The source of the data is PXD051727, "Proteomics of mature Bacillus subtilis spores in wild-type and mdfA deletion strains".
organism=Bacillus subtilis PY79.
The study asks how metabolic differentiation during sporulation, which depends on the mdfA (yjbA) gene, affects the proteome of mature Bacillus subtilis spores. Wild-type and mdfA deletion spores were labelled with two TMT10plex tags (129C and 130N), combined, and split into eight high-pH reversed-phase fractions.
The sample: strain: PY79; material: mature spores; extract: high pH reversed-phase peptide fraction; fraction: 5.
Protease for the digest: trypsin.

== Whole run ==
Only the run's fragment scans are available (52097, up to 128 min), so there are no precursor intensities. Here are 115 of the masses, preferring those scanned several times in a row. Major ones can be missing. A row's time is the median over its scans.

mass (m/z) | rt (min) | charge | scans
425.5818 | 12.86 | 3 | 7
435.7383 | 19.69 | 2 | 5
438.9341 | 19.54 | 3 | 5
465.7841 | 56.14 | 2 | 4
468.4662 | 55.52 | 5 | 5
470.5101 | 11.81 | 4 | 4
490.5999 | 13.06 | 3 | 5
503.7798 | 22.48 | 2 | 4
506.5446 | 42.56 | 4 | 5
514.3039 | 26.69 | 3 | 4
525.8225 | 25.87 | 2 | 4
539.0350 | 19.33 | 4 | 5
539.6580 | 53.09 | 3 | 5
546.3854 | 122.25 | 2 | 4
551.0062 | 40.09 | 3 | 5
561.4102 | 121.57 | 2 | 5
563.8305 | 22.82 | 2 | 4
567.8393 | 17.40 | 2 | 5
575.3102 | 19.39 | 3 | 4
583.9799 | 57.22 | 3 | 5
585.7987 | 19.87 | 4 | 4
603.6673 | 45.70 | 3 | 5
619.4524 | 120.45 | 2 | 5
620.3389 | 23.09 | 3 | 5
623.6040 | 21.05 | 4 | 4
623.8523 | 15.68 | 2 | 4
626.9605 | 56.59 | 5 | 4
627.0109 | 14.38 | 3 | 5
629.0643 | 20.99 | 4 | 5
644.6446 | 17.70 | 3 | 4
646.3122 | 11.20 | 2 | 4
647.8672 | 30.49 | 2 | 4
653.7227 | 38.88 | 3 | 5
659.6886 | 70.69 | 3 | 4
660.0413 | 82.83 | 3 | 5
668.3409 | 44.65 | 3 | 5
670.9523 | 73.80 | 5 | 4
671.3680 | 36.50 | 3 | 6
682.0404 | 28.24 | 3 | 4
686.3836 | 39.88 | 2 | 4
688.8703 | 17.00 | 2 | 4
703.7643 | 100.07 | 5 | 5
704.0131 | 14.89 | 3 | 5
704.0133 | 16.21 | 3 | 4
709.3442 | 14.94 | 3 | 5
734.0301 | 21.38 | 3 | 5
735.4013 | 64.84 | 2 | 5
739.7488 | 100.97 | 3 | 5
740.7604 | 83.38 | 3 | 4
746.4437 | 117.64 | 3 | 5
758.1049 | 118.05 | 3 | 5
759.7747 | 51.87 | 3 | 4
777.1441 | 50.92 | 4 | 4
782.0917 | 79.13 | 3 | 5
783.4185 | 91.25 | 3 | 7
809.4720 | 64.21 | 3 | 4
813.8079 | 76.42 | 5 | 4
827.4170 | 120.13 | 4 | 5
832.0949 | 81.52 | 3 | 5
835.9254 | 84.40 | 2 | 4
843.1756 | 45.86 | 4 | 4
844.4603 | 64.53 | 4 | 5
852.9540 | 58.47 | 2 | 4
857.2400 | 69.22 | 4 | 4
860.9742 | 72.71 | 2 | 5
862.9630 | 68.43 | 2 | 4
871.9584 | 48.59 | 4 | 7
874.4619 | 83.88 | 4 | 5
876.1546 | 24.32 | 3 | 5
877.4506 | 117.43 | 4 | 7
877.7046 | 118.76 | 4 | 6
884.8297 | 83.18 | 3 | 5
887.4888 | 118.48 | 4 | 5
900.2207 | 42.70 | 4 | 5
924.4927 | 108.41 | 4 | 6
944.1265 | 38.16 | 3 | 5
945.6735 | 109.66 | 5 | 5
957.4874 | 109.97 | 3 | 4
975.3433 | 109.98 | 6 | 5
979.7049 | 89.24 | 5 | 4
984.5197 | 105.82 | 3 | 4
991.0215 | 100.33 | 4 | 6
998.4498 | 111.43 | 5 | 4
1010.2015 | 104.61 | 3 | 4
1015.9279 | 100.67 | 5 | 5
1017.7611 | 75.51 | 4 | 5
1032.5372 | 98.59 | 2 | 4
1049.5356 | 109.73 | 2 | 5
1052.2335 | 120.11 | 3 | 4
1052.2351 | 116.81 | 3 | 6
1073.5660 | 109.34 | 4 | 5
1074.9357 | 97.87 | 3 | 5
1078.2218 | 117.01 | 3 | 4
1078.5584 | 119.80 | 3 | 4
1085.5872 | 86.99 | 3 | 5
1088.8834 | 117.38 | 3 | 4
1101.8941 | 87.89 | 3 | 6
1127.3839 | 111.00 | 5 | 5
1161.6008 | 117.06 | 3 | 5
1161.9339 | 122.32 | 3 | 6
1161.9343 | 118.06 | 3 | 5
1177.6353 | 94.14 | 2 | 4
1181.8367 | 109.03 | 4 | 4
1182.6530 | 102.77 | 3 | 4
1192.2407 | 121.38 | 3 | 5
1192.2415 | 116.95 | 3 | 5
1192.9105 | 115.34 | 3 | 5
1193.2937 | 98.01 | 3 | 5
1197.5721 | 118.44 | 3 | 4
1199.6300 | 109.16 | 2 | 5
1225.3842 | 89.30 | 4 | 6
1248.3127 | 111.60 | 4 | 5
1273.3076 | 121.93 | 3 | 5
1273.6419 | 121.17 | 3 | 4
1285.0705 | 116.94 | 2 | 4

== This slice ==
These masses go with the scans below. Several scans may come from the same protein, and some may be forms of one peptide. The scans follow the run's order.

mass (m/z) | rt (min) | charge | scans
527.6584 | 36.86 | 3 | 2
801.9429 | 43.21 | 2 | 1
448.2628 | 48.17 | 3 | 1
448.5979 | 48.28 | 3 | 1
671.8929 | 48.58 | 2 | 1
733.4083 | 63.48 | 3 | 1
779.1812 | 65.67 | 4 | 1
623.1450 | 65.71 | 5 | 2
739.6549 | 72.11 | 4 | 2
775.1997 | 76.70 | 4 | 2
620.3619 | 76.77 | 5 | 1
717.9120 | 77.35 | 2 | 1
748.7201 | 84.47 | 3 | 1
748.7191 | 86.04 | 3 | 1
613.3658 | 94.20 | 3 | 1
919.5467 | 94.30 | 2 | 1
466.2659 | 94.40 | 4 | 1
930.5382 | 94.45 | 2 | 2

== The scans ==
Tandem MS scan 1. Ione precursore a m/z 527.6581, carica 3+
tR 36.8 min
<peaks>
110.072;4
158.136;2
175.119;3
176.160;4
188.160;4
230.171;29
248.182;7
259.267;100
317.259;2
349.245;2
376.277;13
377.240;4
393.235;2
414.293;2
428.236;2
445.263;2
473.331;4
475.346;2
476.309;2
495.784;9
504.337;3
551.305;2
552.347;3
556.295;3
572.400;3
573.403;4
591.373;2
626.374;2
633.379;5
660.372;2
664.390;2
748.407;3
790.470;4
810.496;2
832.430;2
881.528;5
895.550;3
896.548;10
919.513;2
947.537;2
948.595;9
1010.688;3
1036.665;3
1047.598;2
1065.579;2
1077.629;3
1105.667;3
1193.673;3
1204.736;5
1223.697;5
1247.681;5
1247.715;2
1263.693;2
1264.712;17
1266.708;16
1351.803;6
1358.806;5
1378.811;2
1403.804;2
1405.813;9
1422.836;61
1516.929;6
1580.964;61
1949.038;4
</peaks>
What each peak is: 376.277 y1, 504.337 y2, 633.379 y3, 748.407 y4, 1105.667 y5, 1204.736 y6, 377.240 b1, 476.309 b2, 948.595 b4, 1077.629 b5, 349.245 a1, 1580.964 prec, 230.171 intact tag
Best candidate: (+229.16)-FVK(+229.16)DEQK(+229.16)
Confidence: 90%
Source protein: Teichoic acid D-alanyltransferase (dltB, P39580)

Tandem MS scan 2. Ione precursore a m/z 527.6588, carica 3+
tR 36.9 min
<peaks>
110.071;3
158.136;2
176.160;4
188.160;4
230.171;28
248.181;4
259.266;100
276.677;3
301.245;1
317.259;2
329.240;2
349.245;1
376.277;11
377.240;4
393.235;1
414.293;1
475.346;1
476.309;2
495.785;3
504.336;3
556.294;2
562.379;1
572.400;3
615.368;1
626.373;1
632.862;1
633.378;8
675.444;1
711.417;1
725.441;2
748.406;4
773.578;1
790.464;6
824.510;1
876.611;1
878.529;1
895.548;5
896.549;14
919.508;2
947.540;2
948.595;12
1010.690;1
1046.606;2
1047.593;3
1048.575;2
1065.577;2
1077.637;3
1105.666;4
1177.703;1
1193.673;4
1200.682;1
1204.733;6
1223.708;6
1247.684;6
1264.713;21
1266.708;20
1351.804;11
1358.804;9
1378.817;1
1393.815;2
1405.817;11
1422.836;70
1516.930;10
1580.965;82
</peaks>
Same precursor as scan 1 and at about the same time. The peaks in common include scan 1's b4, b5, y1, y2, y3, y4, y5 and y6.
What each peak is: 376.277 y1, 504.336 y2, 633.378 y3, 748.406 y4, 1105.666 y5, 1204.733 y6, 377.240 b1, 476.309 b2, 948.595 b4, 1077.637 b5, 615.368 y3-H2O, 349.245 a1, 1580.965 prec, 230.171 intact tag
Best candidate: (+229.16)-FVK(+229.16)DEQK(+229.16)
Confidence: 90%
Source protein: Teichoic acid D-alanyltransferase (dltB, P39580)

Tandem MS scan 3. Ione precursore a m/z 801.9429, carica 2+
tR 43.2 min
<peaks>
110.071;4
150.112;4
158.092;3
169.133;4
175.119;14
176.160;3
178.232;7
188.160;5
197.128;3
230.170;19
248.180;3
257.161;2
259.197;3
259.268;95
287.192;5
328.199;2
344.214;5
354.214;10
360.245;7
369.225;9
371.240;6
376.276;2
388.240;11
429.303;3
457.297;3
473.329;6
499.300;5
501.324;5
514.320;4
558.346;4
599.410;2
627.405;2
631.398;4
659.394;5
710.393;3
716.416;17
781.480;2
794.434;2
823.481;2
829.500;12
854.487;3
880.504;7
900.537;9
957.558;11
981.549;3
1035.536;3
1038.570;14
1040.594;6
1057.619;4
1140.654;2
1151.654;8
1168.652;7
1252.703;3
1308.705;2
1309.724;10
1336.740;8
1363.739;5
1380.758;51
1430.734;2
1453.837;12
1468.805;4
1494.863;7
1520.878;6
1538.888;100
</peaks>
What each peak is: 175.119 y1, 371.240 y3, 499.300 y4, 287.192 b1, 388.240 b2, 501.324 b3, 558.346 b4, 659.394 b5, 716.416 b6, 829.500 b7, 900.537 b8, 957.558 b9, 158.092 y1-NH3, 257.161 y2-NH3, 354.214 y3-NH3, 710.393 y7-CH4SO, 823.481 y8-CH4SO, 880.504 y9-CH4SO, 981.549 y10-CH4SO, 1038.570 y11-CH4SO, 1151.654 y12-CH4SO, 1252.703 y13-CH4SO, 1040.594 b10-CH4SO, 1168.652 b11-CH4SO, 259.197 a1, 360.245 a2, 473.329 a3, 631.398 a5, 230.170 intact tag
Best candidate: (+229.16)-GTLGTGLAGM(+15.99)QPVR
Confidence: 99%
Source protein: tRNA(Ile)-lysidine synthase (tilS, P37563)

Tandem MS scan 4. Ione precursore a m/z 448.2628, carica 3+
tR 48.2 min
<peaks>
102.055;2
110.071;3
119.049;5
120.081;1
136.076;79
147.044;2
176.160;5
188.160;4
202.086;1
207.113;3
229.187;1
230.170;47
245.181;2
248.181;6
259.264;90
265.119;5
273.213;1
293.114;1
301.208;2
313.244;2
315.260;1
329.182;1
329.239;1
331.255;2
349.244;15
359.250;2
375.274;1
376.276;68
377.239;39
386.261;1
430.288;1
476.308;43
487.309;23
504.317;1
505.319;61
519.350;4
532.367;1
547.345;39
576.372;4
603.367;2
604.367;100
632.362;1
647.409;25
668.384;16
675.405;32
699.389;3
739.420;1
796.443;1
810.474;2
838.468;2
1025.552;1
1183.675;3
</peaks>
What each peak is: 376.276 y1, 505.319 y2, 668.384 y3, 739.420 y4, 796.443 y5, 377.239 b1, 476.308 b2, 547.345 b3, 604.367 b4, 675.405 b5, 838.468 b6, 359.250 y1-NH3, 487.309 y2-H2O, 349.244 a1, 519.350 a3, 576.372 a4, 647.409 a5, 810.474 a6, 265.119 int(YE-CO), 293.114 int(YE), 102.055 imm E, 120.081 imm F, 136.076 imm Y, 230.170 intact tag
Best candidate: (+229.16)-FVAGAYEK(+229.16)
Confidence: 99%
Source protein: Bis(5'-nucleosyl)-tetraphosphatase PrpE [asymmetrical] (prpE, O31614)

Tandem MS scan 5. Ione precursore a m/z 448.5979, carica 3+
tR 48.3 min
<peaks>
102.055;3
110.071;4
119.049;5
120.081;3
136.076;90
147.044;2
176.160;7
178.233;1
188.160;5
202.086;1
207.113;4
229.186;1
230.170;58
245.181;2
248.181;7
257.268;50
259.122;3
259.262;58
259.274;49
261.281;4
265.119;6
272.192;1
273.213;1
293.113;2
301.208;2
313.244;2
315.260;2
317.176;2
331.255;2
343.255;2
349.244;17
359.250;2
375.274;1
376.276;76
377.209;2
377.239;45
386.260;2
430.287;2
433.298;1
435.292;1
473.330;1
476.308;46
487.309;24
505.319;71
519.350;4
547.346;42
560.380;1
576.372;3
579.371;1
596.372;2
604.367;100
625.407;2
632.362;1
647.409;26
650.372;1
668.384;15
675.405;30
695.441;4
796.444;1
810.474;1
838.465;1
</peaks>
What each peak is: 376.276 y1, 505.319 y2, 668.384 y3, 796.444 y5, 377.239 b1, 476.308 b2, 547.346 b3, 604.367 b4, 675.405 b5, 838.465 b6, 359.250 y1-NH3, 487.309 y2-H2O, 650.372 y3-H2O, 349.244 a1, 519.350 a3, 576.372 a4, 647.409 a5, 810.474 a6, 265.119 int(YE-CO), 293.113 int(YE), 102.055 imm E, 120.081 imm F, 136.076 imm Y, 230.170 intact tag
Best candidate: (+229.16)-FVAGAYEK(+229.16) isolated at M+1
Confidence: 99%
Source protein: Bis(5'-nucleosyl)-tetraphosphatase PrpE [asymmetrical] (prpE, O31614)

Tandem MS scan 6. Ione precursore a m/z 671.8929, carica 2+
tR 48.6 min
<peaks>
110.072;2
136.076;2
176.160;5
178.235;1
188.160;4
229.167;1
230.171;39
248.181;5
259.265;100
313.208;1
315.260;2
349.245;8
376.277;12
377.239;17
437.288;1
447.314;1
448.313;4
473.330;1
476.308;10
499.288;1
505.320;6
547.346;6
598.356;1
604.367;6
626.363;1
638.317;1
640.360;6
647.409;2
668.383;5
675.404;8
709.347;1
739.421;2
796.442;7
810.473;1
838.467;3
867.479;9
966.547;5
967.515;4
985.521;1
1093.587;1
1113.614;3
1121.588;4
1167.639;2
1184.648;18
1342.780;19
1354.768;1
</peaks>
Same neutral mass as scan 4, in a different charge state and at about the same time. The peaks in common include that scan's b4, b5, b6, y1, y2, y3, y4 and y5.
What each peak is: 376.277 y1, 505.320 y2, 668.383 y3, 739.421 y4, 796.442 y5, 867.479 y6, 966.547 y7, 377.239 b1, 476.308 b2, 547.346 b3, 604.367 b4, 675.404 b5, 838.467 b6, 967.515 b7, 349.245 a1, 448.313 a2, 647.409 a5, 810.473 a6, 1342.780 prec, 136.076 imm Y, 230.171 intact tag
Best candidate: (+229.16)-FVAGAYEK(+229.16)
Confidence: 99%
Source protein: Bis(5'-nucleosyl)-tetraphosphatase PrpE [asymmetrical] (prpE, O31614)

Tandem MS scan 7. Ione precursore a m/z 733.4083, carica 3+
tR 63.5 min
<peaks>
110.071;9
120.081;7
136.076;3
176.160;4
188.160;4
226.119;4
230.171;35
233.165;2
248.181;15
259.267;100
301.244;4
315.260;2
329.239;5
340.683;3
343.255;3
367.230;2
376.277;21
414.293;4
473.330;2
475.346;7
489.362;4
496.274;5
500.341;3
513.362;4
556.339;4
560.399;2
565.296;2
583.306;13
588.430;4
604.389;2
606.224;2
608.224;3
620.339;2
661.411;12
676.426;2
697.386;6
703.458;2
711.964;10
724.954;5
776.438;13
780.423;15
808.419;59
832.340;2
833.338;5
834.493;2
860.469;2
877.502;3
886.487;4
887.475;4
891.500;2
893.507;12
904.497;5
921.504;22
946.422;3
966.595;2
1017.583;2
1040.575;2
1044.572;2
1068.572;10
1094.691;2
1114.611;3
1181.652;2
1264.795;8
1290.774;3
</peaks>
What each peak is: 376.277 y1, 475.346 y2, 604.389 y3, 661.411 y4, 776.438 y5, 904.497 y6, 1017.583 y7, 367.230 b1, 496.274 b2, 583.306 b3, 340.683 b4++, 808.419 b5, 921.504 b6, 1068.572 b7, 1181.652 b8, 886.487 y6-H2O, 887.475 y6-NH3, 565.296 b3-H2O, 780.423 a5, 893.507 a6, 1040.575 a7, 110.071 imm H, 120.081 imm F, 230.171 intact tag
Best candidate: (+229.16)-HESPQIFIIQN(+0.98)GEVK(+229.16)
Confidence: 99%
Source protein: Monothiol bacilliredoxin BrxC (brxC, P39914)

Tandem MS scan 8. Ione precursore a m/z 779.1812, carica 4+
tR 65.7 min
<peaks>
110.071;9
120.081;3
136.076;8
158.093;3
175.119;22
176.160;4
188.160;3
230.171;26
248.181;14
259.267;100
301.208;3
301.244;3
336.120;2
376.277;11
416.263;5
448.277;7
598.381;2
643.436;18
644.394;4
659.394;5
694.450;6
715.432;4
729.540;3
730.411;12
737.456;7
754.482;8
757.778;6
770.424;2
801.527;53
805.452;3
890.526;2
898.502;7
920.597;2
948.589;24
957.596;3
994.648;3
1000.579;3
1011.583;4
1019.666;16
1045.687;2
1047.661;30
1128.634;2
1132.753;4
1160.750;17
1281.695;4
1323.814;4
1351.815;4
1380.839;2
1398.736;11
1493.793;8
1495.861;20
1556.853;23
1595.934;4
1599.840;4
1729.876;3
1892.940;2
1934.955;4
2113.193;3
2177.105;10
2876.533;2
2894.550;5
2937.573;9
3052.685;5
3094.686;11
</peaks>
What each peak is: 175.119 y1, 754.482 y6, 801.527 b3, 948.589 b4, 1047.661 b5, 1160.750 b6, 1323.814 b7, 1380.839 b8, 1495.861 b9, 2937.573 b22, 158.093 y1-NH3, 737.456 y6-NH3, 1398.736 y12-H2O, 1599.840 y14-NH3, 1934.955 y17-NH3, 301.244 a1, 920.597 a4, 1019.666 a5, 1132.753 a6, 336.120 int(YGD), 120.081 imm F, 136.076 imm Y, 230.171 intact tag
Best candidate: (+229.16)-VK(+229.16)DFVLYGDVTGETYPDGRPIRR isolated at M+2
Confidence: 90%
Source protein: Bis(5'-nucleosyl)-tetraphosphatase PrpE [asymmetrical] (prpE, O31614)

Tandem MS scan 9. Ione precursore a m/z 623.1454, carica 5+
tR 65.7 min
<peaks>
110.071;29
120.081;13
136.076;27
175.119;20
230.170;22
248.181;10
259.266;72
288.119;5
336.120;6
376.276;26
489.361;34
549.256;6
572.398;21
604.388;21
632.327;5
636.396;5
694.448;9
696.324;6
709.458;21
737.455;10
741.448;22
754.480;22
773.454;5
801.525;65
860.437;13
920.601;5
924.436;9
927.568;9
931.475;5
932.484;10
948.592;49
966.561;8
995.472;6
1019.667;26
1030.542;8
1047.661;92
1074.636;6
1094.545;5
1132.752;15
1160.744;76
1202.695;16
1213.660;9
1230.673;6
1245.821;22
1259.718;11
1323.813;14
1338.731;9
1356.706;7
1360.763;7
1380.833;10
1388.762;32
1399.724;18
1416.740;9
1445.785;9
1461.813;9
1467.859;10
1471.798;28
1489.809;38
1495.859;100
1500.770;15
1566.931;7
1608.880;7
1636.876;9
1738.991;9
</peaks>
What each peak is: 175.119 y1, 754.480 y6, 966.561 y8, 1230.673 y10, 1416.740 y12, 801.525 b3, 948.592 b4, 1047.661 b5, 1160.744 b6, 1323.813 b7, 1380.833 b8, 1495.859 b9, 737.455 y6-NH3, 1500.770 y13-NH3, 920.601 a4, 1019.667 a5, 1132.752 a6, 1467.859 a9, 288.119 int(TGE), 336.120 int(YGD), 120.081 imm F, 136.076 imm Y, 230.170 intact tag
Best candidate: (+229.16)-VK(+229.16)DFVLYGDVTGETYPDGRPIRR
Confidence: 99%
Source protein: Bis(5'-nucleosyl)-tetraphosphatase PrpE [asymmetrical] (prpE, O31614)

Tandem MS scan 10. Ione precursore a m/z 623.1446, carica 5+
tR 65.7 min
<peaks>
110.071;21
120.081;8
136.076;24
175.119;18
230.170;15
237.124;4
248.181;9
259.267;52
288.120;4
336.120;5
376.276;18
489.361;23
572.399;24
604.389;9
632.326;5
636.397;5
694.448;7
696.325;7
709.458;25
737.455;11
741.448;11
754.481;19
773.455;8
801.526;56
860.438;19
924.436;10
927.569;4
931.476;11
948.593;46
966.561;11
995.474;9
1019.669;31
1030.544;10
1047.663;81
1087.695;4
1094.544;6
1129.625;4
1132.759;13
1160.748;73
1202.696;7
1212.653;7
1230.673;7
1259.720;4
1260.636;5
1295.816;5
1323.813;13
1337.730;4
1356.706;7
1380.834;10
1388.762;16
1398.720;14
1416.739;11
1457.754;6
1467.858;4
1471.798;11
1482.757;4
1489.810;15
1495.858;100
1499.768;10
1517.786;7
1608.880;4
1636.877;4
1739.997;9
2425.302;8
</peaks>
The same precursor as scan 9 and at about the same time. The peaks in common include that scan's b7, b8, b9, y1, y6, y8, y10 and y12.
What each peak is: 175.119 y1, 754.481 y6, 966.561 y8, 1129.625 y9, 1230.673 y10, 1416.739 y12, 1517.786 y13, 801.526 b3, 948.593 b4, 1047.663 b5, 1160.748 b6, 1323.813 b7, 1380.834 b8, 1495.858 b9, 737.455 y6-NH3, 1212.653 y10-H2O, 1398.720 y12-H2O, 1499.768 y13-H2O, 1019.669 a5, 1132.759 a6, 1295.816 a7, 1467.858 a9, 288.120 int(TGE), 336.120 int(YGD), 120.081 imm F, 136.076 imm Y, 230.170 intact tag
Best candidate: (+229.16)-VK(+229.16)DFVLYGDVTGETYPDGRPIRR
Confidence: 99%
Source protein: Bis(5'-nucleosyl)-tetraphosphatase PrpE [asymmetrical] (prpE, O31614)

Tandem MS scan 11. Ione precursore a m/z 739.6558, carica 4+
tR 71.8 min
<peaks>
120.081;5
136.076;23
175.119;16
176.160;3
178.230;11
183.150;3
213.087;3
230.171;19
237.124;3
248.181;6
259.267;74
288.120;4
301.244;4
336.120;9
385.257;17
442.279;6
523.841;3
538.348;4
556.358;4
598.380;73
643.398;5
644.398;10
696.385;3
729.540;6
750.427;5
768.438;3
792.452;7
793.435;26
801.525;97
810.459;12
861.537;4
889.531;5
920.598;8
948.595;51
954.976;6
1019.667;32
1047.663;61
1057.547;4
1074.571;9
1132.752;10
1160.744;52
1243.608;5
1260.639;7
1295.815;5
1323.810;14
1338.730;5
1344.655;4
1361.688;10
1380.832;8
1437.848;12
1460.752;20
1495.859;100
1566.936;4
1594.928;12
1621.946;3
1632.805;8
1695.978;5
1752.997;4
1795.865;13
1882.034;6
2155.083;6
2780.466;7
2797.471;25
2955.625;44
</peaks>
Relative to scan 10, this peptide measures about 156.09 Da lighter. Recurring here: that scan's b3, b4, b5, b6, b7, b8, b9 and y1. Moved by the same mass: scan 10's y6 to 598.380 (y5 here), y8 to 810.459 (y7 here), y10 to 1074.571 (y9 here), y12 to 1260.639 (y11 here), y13 to 1361.688 (y12 here).
What each peak is: 175.119 y1, 385.257 y3, 598.380 y5, 810.459 y7, 1074.571 y9, 1260.639 y11, 1361.688 y12, 1460.752 y13, 1632.805 y15, 1795.865 y16, 954.976 y17++, 2155.083 y19, 801.525 b3, 948.595 b4, 1047.663 b5, 1160.744 b6, 1323.810 b7, 1380.832 b8, 1495.859 b9, 1594.928 b10, 1695.978 b11, 1752.997 b12, 1882.034 b13, 696.385 y6-NH3, 792.452 y7-H2O, 793.435 y7-NH3, 1057.547 y9-NH3, 1243.608 y11-NH3, 1344.655 y12-NH3, 301.244 a1, 920.598 a4, 1019.667 a5, 1132.752 a6, 1295.815 a7, 1566.936 a10, 213.087 int(PD), 288.120 int(TGE), 336.120 int(YGD), 120.081 imm F, 136.076 imm Y, 230.171 intact tag
Best candidate: (+229.16)-VK(+229.16)DFVLYGDVTGETYPDGRPIR
Confidence: 99%
Source protein: Bis(5'-nucleosyl)-tetraphosphatase PrpE [asymmetrical] (prpE, O31614)

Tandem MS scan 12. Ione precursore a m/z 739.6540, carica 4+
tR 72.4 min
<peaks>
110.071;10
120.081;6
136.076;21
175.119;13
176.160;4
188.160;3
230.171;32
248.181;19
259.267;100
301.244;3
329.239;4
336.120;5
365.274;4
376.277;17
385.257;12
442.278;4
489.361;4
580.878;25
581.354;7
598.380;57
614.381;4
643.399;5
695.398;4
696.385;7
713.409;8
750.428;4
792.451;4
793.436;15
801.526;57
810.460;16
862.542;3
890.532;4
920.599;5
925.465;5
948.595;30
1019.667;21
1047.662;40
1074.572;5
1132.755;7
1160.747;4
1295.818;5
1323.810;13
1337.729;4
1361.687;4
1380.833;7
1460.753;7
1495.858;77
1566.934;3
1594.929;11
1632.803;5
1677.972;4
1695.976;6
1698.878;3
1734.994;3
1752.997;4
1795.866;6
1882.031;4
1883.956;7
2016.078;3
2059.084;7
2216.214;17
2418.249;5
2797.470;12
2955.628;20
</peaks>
The same precursor as scan 11. The peaks in common include that scan's y3, y5, y7, y9, y12, y13, y15 and y16.
What each peak is: 175.119 y1, 385.257 y3, 598.380 y5, 713.409 y6, 810.460 y7, 1074.572 y9, 1361.687 y12, 1460.753 y13, 1632.803 y15, 1795.866 y16, 329.239 b1, 801.526 b3, 948.595 b4, 1047.662 b5, 1160.747 b6, 580.878 b6++, 1323.810 b7, 1380.833 b8, 1495.858 b9, 1594.929 b10, 1695.976 b11, 1752.997 b12, 1882.031 b13, 581.354 y5-NH3, 695.398 y6-H2O, 696.385 y6-NH3, 792.451 y7-H2O, 793.436 y7-NH3, 1677.972 b11-H2O, 1734.994 b12-H2O, 301.244 a1, 920.599 a4, 1019.667 a5, 1132.755 a6, 1295.818 a7, 1566.934 a10, 336.120 int(YGD), 120.081 imm F, 136.076 imm Y, 230.171 intact tag
Best candidate: (+229.16)-VK(+229.16)DFVLYGDVTGETYPDGRPIR
Confidence: 99%
Source protein: Bis(5'-nucleosyl)-tetraphosphatase PrpE [asymmetrical] (prpE, O31614)

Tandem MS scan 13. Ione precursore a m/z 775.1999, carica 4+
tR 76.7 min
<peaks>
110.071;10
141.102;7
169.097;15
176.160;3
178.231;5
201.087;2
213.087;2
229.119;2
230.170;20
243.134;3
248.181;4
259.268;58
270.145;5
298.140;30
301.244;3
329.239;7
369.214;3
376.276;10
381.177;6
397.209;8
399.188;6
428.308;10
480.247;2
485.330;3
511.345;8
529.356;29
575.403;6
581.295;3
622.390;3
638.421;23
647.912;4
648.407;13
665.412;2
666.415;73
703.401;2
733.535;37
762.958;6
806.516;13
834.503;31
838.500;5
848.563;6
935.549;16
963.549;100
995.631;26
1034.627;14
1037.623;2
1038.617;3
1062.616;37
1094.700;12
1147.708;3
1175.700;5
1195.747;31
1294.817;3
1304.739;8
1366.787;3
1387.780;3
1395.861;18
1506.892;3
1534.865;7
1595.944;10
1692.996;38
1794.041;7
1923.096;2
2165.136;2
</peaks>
What each peak is: 376.276 y1, 733.535 y2, 848.563 y3, 995.631 y4, 1094.700 y5, 1195.747 y6, 1294.817 y7, 647.912 y7++, 1395.861 y8, 762.958 y9++, 1595.944 y10, 1692.996 y11, 1794.041 y12, 1923.096 y13, 329.239 b1, 428.308 b2, 529.356 b3, 666.415 b4, 834.503 b6, 963.549 b7, 1062.616 b8, 1175.700 b9, 1304.739 b10, 703.401 b11++, 1506.892 y9-H2O, 511.345 b3-H2O, 648.407 b4-H2O, 1387.780 b11-H2O, 301.244 a1, 638.421 a4, 806.516 a6, 935.549 a7, 1034.627 a8, 1147.708 a9, 141.102 int(PA-CO), 169.097 int(PA), 201.087 int(AE), 229.119 int(EV), 243.134 int(LE), 270.145 int(TPA), 298.140 int(PAE), 397.209 int(PAEV), 399.188 int(ETPA), 110.071 imm H, 230.170 intact tag
Best candidate: (+229.16)-VVTHPAEVLETPAETVTVFDK(+229.16)K(+229.16)
Confidence: 99%
Source protein: Peptide deformylase 1 (defA, P94462)

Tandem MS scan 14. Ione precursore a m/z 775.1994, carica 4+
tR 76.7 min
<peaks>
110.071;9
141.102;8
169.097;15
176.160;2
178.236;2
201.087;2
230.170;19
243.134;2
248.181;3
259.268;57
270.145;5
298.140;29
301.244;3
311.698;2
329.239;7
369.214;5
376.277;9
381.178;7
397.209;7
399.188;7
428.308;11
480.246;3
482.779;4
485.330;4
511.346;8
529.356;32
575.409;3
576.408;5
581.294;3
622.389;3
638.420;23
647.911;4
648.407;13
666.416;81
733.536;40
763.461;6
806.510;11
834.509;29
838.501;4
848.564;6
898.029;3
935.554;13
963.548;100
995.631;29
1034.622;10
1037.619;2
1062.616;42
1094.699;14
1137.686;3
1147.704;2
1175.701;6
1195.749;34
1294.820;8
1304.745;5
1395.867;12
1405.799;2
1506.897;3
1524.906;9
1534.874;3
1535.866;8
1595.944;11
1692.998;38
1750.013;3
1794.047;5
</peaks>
The same precursor as scan 13 and at about the same time. Shared peaks include scan 13's y5, y6, y7, y7++, y8, y10, y11 and y12.
What each peak is: 376.277 y1, 733.536 y2, 848.564 y3, 995.631 y4, 1094.699 y5, 1195.749 y6, 1294.820 y7, 647.911 y7++, 1395.867 y8, 1524.906 y9, 1595.944 y10, 1692.998 y11, 1794.047 y12, 329.239 b1, 428.308 b2, 529.356 b3, 666.416 b4, 763.461 b5, 834.509 b6, 963.548 b7, 1062.616 b8, 1175.701 b9, 1304.745 b10, 1405.799 b11, 1506.897 y9-H2O, 511.346 b3-H2O, 648.407 b4-H2O, 301.244 a1, 638.420 a4, 806.510 a6, 935.554 a7, 1034.622 a8, 1147.704 a9, 141.102 int(PA-CO), 169.097 int(PA), 201.087 int(AE), 243.134 int(LE), 270.145 int(TPA), 298.140 int(PAE), 397.209 int(PAEV), 399.188 int(ETPA), 110.071 imm H, 230.170 intact tag
Best candidate: (+229.16)-VVTHPAEVLETPAETVTVFDK(+229.16)K(+229.16)
Confidence: 99%
Source protein: Peptide deformylase 1 (defA, P94462)

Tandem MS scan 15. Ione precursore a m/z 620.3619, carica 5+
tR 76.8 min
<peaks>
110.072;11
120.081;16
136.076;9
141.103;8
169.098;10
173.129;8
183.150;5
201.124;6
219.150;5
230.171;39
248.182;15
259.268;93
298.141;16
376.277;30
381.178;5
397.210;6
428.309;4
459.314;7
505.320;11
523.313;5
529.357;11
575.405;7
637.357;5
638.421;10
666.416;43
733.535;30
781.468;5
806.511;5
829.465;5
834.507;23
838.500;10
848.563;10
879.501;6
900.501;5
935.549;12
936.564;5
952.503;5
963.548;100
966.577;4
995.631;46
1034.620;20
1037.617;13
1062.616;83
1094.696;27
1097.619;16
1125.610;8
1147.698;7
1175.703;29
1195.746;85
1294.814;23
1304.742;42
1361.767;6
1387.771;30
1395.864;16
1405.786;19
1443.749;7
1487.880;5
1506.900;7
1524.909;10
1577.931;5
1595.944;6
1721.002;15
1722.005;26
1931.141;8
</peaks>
The same neutral mass as scan 13, at another charge and at about the same time. Shared peaks include that scan's y2, y3, y4, y5, y6, y7, y8 and y10.
What each peak is: 376.277 y1, 733.535 y2, 848.563 y3, 995.631 y4, 1094.696 y5, 1195.746 y6, 1294.814 y7, 1395.864 y8, 1524.909 y9, 1595.944 y10, 428.309 b2, 529.357 b3, 666.416 b4, 834.507 b6, 963.548 b7, 1062.616 b8, 1175.703 b9, 1304.742 b10, 1405.786 b11, 1125.610 b19++, 1361.767 b21++, 1506.900 y9-H2O, 1577.931 y10-H2O, 1387.771 b11-H2O, 638.421 a4, 806.511 a6, 935.549 a7, 1034.620 a8, 1147.698 a9, 141.103 int(PA-CO), 169.098 int(PA), 173.129 int(VT-CO), 201.124 int(VT), 298.141 int(PAE), 397.210 int(PAEV), 110.072 imm H, 120.081 imm F, 230.171 intact tag
Best candidate: (+229.16)-VVTHPAEVLETPAETVTVFDK(+229.16)K(+229.16)
Confidence: 99%
Source protein: Peptide deformylase 1 (defA, P94462)

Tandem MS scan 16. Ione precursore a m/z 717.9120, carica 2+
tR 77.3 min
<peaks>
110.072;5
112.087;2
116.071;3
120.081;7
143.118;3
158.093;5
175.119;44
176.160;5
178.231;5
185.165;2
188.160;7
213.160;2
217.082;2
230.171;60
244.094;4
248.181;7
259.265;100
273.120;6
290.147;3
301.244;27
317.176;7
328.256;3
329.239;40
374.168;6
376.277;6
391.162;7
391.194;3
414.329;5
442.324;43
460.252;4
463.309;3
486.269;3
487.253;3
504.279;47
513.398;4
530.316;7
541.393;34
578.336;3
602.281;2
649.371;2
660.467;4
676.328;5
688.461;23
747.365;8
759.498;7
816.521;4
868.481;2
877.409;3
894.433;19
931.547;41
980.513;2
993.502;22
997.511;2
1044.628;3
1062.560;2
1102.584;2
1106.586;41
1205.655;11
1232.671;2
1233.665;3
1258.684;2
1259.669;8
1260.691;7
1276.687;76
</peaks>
What each peak is: 175.119 y1, 290.147 y2, 391.194 y3, 504.279 y4, 676.328 y6, 747.365 y7, 894.433 y8, 993.502 y9, 1106.586 y10, 329.239 b1, 442.324 b2, 541.393 b3, 688.461 b4, 759.498 b5, 816.521 b6, 931.547 b7, 1044.628 b8, 158.093 y1-NH3, 273.120 y2-NH3, 374.168 y3-NH3, 486.269 y4-H2O, 487.253 y4-NH3, 602.281 y5-NH3, 877.409 y8-NH3, 301.244 a1, 414.329 a2, 513.398 a3, 660.467 a4, 185.165 int(LV-CO), 213.160 int(LV), 217.082 int(TD), 244.094 int(AGD), 391.162 int(FAGD), 112.087 imm R-NH3, 120.081 imm F, 230.171 intact tag
Best candidate: (+229.16)-VLVFAGDLTDR
Confidence: 99%
Source protein: Bis(5'-nucleosyl)-tetraphosphatase PrpE [asymmetrical] (prpE, O31614)

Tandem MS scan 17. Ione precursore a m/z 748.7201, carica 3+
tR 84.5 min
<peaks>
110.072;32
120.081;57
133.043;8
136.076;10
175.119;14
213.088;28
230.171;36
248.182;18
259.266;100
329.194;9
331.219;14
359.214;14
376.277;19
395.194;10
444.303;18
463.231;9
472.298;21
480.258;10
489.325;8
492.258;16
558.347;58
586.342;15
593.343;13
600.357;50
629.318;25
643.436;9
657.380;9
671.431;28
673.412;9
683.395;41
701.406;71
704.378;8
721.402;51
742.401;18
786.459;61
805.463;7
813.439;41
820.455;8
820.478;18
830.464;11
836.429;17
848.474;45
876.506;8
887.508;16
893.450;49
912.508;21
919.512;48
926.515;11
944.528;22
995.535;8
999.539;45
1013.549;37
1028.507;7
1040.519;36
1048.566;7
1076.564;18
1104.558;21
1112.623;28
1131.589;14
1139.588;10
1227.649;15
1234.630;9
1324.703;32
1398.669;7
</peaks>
What each peak is: 175.119 y1, 480.258 y4, 593.343 y5, 721.402 y6, 836.429 y7, 893.450 y8, 1040.519 y9, 1139.588 y10, 331.219 b1, 444.303 b2, 558.347 b3, 671.431 b4, 786.459 b5, 887.508 b6, 944.528 b7, 1104.558 b8, 463.231 y4-NH3, 704.378 y6-NH3, 926.515 b7-H2O, 643.436 a4, 1076.564 a8, 120.081 imm F, 133.043 imm C(cam), 230.171 intact tag
Best candidate: (+229.16)-TINIDTGC(+57.02)VFGN(+0.98)QLTGFR isolated at M+1
Confidence: 90%
Source protein: Bis(5'-nucleosyl)-tetraphosphatase PrpE [asymmetrical] (prpE, O31614)

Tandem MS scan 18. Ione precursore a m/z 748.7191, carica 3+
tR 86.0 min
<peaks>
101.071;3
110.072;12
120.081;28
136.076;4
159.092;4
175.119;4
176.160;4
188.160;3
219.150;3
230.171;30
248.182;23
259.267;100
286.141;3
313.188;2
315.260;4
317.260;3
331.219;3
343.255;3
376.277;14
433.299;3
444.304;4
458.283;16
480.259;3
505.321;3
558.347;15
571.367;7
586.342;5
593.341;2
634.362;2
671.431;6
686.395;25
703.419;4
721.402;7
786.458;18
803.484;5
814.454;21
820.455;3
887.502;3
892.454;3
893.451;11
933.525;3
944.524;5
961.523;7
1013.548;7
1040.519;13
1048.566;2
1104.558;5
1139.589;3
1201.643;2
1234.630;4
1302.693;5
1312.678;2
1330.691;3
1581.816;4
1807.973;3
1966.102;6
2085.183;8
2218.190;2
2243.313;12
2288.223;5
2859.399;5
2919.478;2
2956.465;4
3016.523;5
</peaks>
What each peak is: 175.119 y1, 480.259 y4, 593.341 y5, 721.402 y6, 893.451 y8, 1040.519 y9, 1139.589 y10, 331.219 b1, 444.304 b2, 558.347 b3, 671.431 b4, 786.458 b5, 887.502 b6, 944.524 b7, 1104.558 b8, 101.071 imm Q, 120.081 imm F, 230.171 intact tag
Best candidate: (+229.16)-TINIDTGC(+57.02)VFGN(+0.98)QLTGFR isolated at M+1
Confidence: 90%
Source protein: Bis(5'-nucleosyl)-tetraphosphatase PrpE [asymmetrical] (prpE, O31614)

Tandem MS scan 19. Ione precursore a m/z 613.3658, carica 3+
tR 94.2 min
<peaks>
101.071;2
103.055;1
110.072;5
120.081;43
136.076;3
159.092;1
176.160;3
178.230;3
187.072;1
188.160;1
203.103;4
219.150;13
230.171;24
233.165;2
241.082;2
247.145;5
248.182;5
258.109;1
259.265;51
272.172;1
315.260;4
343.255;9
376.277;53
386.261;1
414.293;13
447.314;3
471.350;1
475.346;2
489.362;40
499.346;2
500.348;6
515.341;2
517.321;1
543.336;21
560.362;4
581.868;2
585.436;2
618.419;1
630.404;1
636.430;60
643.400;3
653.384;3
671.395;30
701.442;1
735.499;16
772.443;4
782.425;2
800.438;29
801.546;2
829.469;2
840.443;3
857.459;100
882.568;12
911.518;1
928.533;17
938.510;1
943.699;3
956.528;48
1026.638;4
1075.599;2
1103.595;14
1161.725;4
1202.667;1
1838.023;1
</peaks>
What each peak is: 376.277 y1, 489.362 y2, 636.430 y3, 735.499 y4, 882.568 y5, 343.255 b1, 414.293 b2, 543.336 b3, 671.395 b4, 800.438 b5, 857.459 b6, 956.528 b7, 1103.595 b8, 1202.667 b9, 471.350 y2-H2O, 618.419 y3-H2O, 653.384 b4-H2O, 782.425 b5-H2O, 938.510 b7-H2O, 315.260 a1, 515.341 a3, 643.400 a4, 772.443 a5, 829.469 a6, 928.533 a7, 1075.599 a8, 187.072 int(EG), 219.150 int(VF-CO), 247.145 int(VF), 258.109 int(EQ), 101.071 imm Q, 120.081 imm F, 230.171 intact tag
Best candidate: (+229.16)-IAEQEGVFVFLK(+229.16)
Confidence: 99%
Source protein: Monothiol bacilliredoxin BrxC (brxC, P39914)

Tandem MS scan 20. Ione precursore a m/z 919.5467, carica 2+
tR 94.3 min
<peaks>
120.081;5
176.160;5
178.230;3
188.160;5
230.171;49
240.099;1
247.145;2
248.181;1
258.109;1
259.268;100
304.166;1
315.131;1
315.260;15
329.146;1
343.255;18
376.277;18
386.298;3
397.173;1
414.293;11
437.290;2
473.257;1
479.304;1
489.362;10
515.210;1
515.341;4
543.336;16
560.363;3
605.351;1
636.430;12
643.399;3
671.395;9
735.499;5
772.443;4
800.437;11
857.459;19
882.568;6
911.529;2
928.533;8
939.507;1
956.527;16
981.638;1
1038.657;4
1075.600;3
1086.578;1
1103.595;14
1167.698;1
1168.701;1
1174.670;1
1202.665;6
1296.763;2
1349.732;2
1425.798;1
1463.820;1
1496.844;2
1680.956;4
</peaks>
The same neutral mass as scan 19, at another charge and at about the same time. Recurring here: that scan's b7, b8, b9, y1, y2, y3, y4 and y5.
What each peak is: 376.277 y1, 489.362 y2, 636.430 y3, 735.499 y4, 882.568 y5, 981.638 y6, 1038.657 y7, 1167.698 y8, 343.255 b1, 414.293 b2, 543.336 b3, 671.395 b4, 800.437 b5, 857.459 b6, 956.527 b7, 1103.595 b8, 1202.665 b9, 1349.732 b10, 939.507 b7-NH3, 1086.578 b8-NH3, 315.260 a1, 386.298 a2, 515.341 a3, 643.399 a4, 772.443 a5, 928.533 a7, 1075.600 a8, 1174.670 a9, 240.099 int(EQ-H2O), 247.145 int(VF), 258.109 int(EQ), 304.166 int(GVF), 315.131 int(QEG), 329.146 int(AEQ), 120.081 imm F, 230.171 intact tag, 1168.701 y8 iso1
Best candidate: (+229.16)-IAEQEGVFVFLK(+229.16)
Confidence: 99%
Source protein: Monothiol bacilliredoxin BrxC (brxC, P39914)

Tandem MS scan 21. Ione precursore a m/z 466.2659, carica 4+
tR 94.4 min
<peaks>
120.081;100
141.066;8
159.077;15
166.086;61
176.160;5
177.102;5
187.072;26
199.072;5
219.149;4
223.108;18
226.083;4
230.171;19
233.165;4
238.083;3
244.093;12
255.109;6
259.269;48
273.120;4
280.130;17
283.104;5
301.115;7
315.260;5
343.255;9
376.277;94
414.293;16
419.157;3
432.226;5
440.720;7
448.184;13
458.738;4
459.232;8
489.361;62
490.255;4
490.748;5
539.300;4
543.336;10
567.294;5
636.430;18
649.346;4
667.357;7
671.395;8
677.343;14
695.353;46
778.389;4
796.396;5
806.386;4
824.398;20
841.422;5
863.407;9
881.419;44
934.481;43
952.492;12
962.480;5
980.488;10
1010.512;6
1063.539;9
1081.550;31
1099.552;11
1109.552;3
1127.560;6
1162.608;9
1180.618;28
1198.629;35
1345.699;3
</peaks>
Against scan 20, the neutral mass is about 23.96 Da heavier. Shared peaks include that scan's b1, b2, y1, y2 and y3. Shifted by that mass: scan 20's b3 to 567.294, b4 to 695.353, b5 to 824.398, b6 to 881.419, b7 to 980.488.
What each peak is: 376.277 y1, 489.361 y2, 636.430 y3, 343.255 b1, 414.293 b2, 567.294 b3, 695.353 b4, 824.398 b5, 881.419 b6, 980.488 b7, 1127.560 b8, 677.343 b4-H2O, 806.386 b5-H2O, 863.407 b6-H2O, 962.480 b7-H2O, 1109.552 b8-H2O, 315.260 a1, 539.300 a3, 667.357 a4, 796.396 a5, 952.492 a7, 159.077 int(EG-CO), 187.072 int(EG), 120.081 imm F, 230.171 intact tag
Best candidate: (+229.16)-IAEQEGVFVFLK(+229.16) and an aluminium ion in place of three protons (+23.958 Da), position not fixed by the fragments
Confidence: 90%
Source protein: Monothiol bacilliredoxin BrxC (brxC, P39914)

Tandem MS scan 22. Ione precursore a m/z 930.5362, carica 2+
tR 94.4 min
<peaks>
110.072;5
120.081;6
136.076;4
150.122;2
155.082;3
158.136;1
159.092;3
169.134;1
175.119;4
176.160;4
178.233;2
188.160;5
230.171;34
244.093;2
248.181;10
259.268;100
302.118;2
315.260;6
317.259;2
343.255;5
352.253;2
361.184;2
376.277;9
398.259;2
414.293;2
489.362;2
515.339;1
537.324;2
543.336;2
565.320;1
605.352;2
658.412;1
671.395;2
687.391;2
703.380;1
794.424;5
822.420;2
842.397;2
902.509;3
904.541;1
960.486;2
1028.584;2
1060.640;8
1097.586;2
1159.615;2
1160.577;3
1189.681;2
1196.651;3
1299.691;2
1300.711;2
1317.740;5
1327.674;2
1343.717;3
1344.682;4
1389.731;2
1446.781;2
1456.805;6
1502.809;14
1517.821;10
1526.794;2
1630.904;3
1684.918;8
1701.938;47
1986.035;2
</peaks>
What each peak is: none made
Best candidate: unidentified

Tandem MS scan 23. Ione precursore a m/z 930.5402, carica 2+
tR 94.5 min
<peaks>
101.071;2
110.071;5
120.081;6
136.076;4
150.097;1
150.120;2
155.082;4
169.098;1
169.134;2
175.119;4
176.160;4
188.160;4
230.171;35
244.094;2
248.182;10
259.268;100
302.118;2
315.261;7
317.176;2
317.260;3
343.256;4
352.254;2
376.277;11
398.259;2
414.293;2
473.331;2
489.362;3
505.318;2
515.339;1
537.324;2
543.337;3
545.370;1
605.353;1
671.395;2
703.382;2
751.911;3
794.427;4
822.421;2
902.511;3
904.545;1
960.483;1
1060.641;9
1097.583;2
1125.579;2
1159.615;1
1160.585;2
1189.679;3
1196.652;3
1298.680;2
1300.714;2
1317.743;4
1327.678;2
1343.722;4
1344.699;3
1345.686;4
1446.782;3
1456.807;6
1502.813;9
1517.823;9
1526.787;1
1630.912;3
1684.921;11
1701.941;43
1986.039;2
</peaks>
Compared with scan 20, this peptide measures about 21.99 Da heavier. The peaks in common include that scan's b1, b2, b3, b4, y1 and y2. Shifted by that mass: that scan's b5 to 822.421, b8 to 1125.579, y8 to 1189.679.
What each peak is: 376.277 y1, 489.362 y2, 1189.679 y8, 1317.743 y9, 1446.782 y10, 1517.823 y11, 343.256 b1, 414.293 b2, 543.337 b3, 671.395 b4, 822.421 b5, 1125.579 b8, 1300.714 y9-NH3, 315.261 a1, 515.339 a3, 794.427 a5, 1097.583 a8, 101.071 imm Q, 120.081 imm F, 230.171 intact tag
Best candidate: (+229.16)-IAEQEGVFVFLK(+229.16) and a sodium ion in place of a proton (+21.982 Da), position not fixed by the fragments
Confidence: 90%
Source protein: Monothiol bacilliredoxin BrxC (brxC, P39914)

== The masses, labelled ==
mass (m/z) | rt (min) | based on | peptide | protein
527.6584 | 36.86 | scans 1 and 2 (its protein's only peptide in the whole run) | (+229.16)-FVK(+229.16)DEQK(+229.16) | dltB (rests on one peptide)
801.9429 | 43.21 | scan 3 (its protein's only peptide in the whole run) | (+229.16)-GTLGTGLAGM(+15.99)QPVR | tilS (rests on one peptide)
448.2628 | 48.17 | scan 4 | (+229.16)-FVAGAYEK(+229.16) | prpE
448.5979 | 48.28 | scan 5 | (+229.16)-FVAGAYEK(+229.16) isolated at M+1 | prpE
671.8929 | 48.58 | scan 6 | (+229.16)-FVAGAYEK(+229.16) | prpE
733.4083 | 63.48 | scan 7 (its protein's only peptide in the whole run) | (+229.16)-HESPQIFIIQN(+0.98)GEVK(+229.16) | brxC (rests on one peptide)
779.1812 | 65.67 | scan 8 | (+229.16)-VK(+229.16)DFVLYGDVTGETYPDGRPIRR isolated at M+2 | prpE
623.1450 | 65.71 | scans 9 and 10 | (+229.16)-VK(+229.16)DFVLYGDVTGETYPDGRPIRR | prpE
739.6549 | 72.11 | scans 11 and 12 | (+229.16)-VK(+229.16)DFVLYGDVTGETYPDGRPIR | prpE
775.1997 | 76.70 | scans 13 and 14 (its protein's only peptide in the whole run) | (+229.16)-VVTHPAEVLETPAETVTVFDK(+229.16)K(+229.16) | defA (rests on one peptide)
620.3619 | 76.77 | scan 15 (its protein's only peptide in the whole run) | (+229.16)-VVTHPAEVLETPAETVTVFDK(+229.16)K(+229.16) | defA (rests on one peptide)
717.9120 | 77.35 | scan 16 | (+229.16)-VLVFAGDLTDR | prpE
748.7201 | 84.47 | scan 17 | (+229.16)-TINIDTGC(+57.02)VFGN(+0.98)QLTGFR isolated at M+1 | prpE
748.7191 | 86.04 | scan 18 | (+229.16)-TINIDTGC(+57.02)VFGN(+0.98)QLTGFR isolated at M+1 | prpE
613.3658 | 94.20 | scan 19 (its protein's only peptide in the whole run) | (+229.16)-IAEQEGVFVFLK(+229.16) | brxC (rests on one peptide)
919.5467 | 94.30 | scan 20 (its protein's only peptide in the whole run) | (+229.16)-IAEQEGVFVFLK(+229.16) | brxC (rests on one peptide)
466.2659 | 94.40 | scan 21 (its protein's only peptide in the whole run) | (+229.16)-IAEQEGVFVFLK(+229.16) + an aluminium ion in place of three protons (+23.958 Da) (site open) | brxC (rests on one peptide)
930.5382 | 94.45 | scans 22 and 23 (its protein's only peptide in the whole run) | (+229.16)-IAEQEGVFVFLK(+229.16) with a sodium ion in place of a proton (+21.982 Da); the site is not settled | brxC (rests on one peptide)

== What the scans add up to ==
- Scans 4, 5, 6, 8, 9, 10, 11, 12, 16, 17 and 18: 5 peptides of Bis(5'-nucleosyl)-tetraphosphatase PrpE [asymmetrical] (prpE, O31614). These scans cover residues 39-49, 59-66, 154-176 and 204-221 of its 244 residues.
- Scans 7, 19, 20, 21 and 23: 2 peptides of Monothiol bacilliredoxin BrxC (brxC, P39914). These scans cover residues 15-26 and 76-90 of its 108 residues.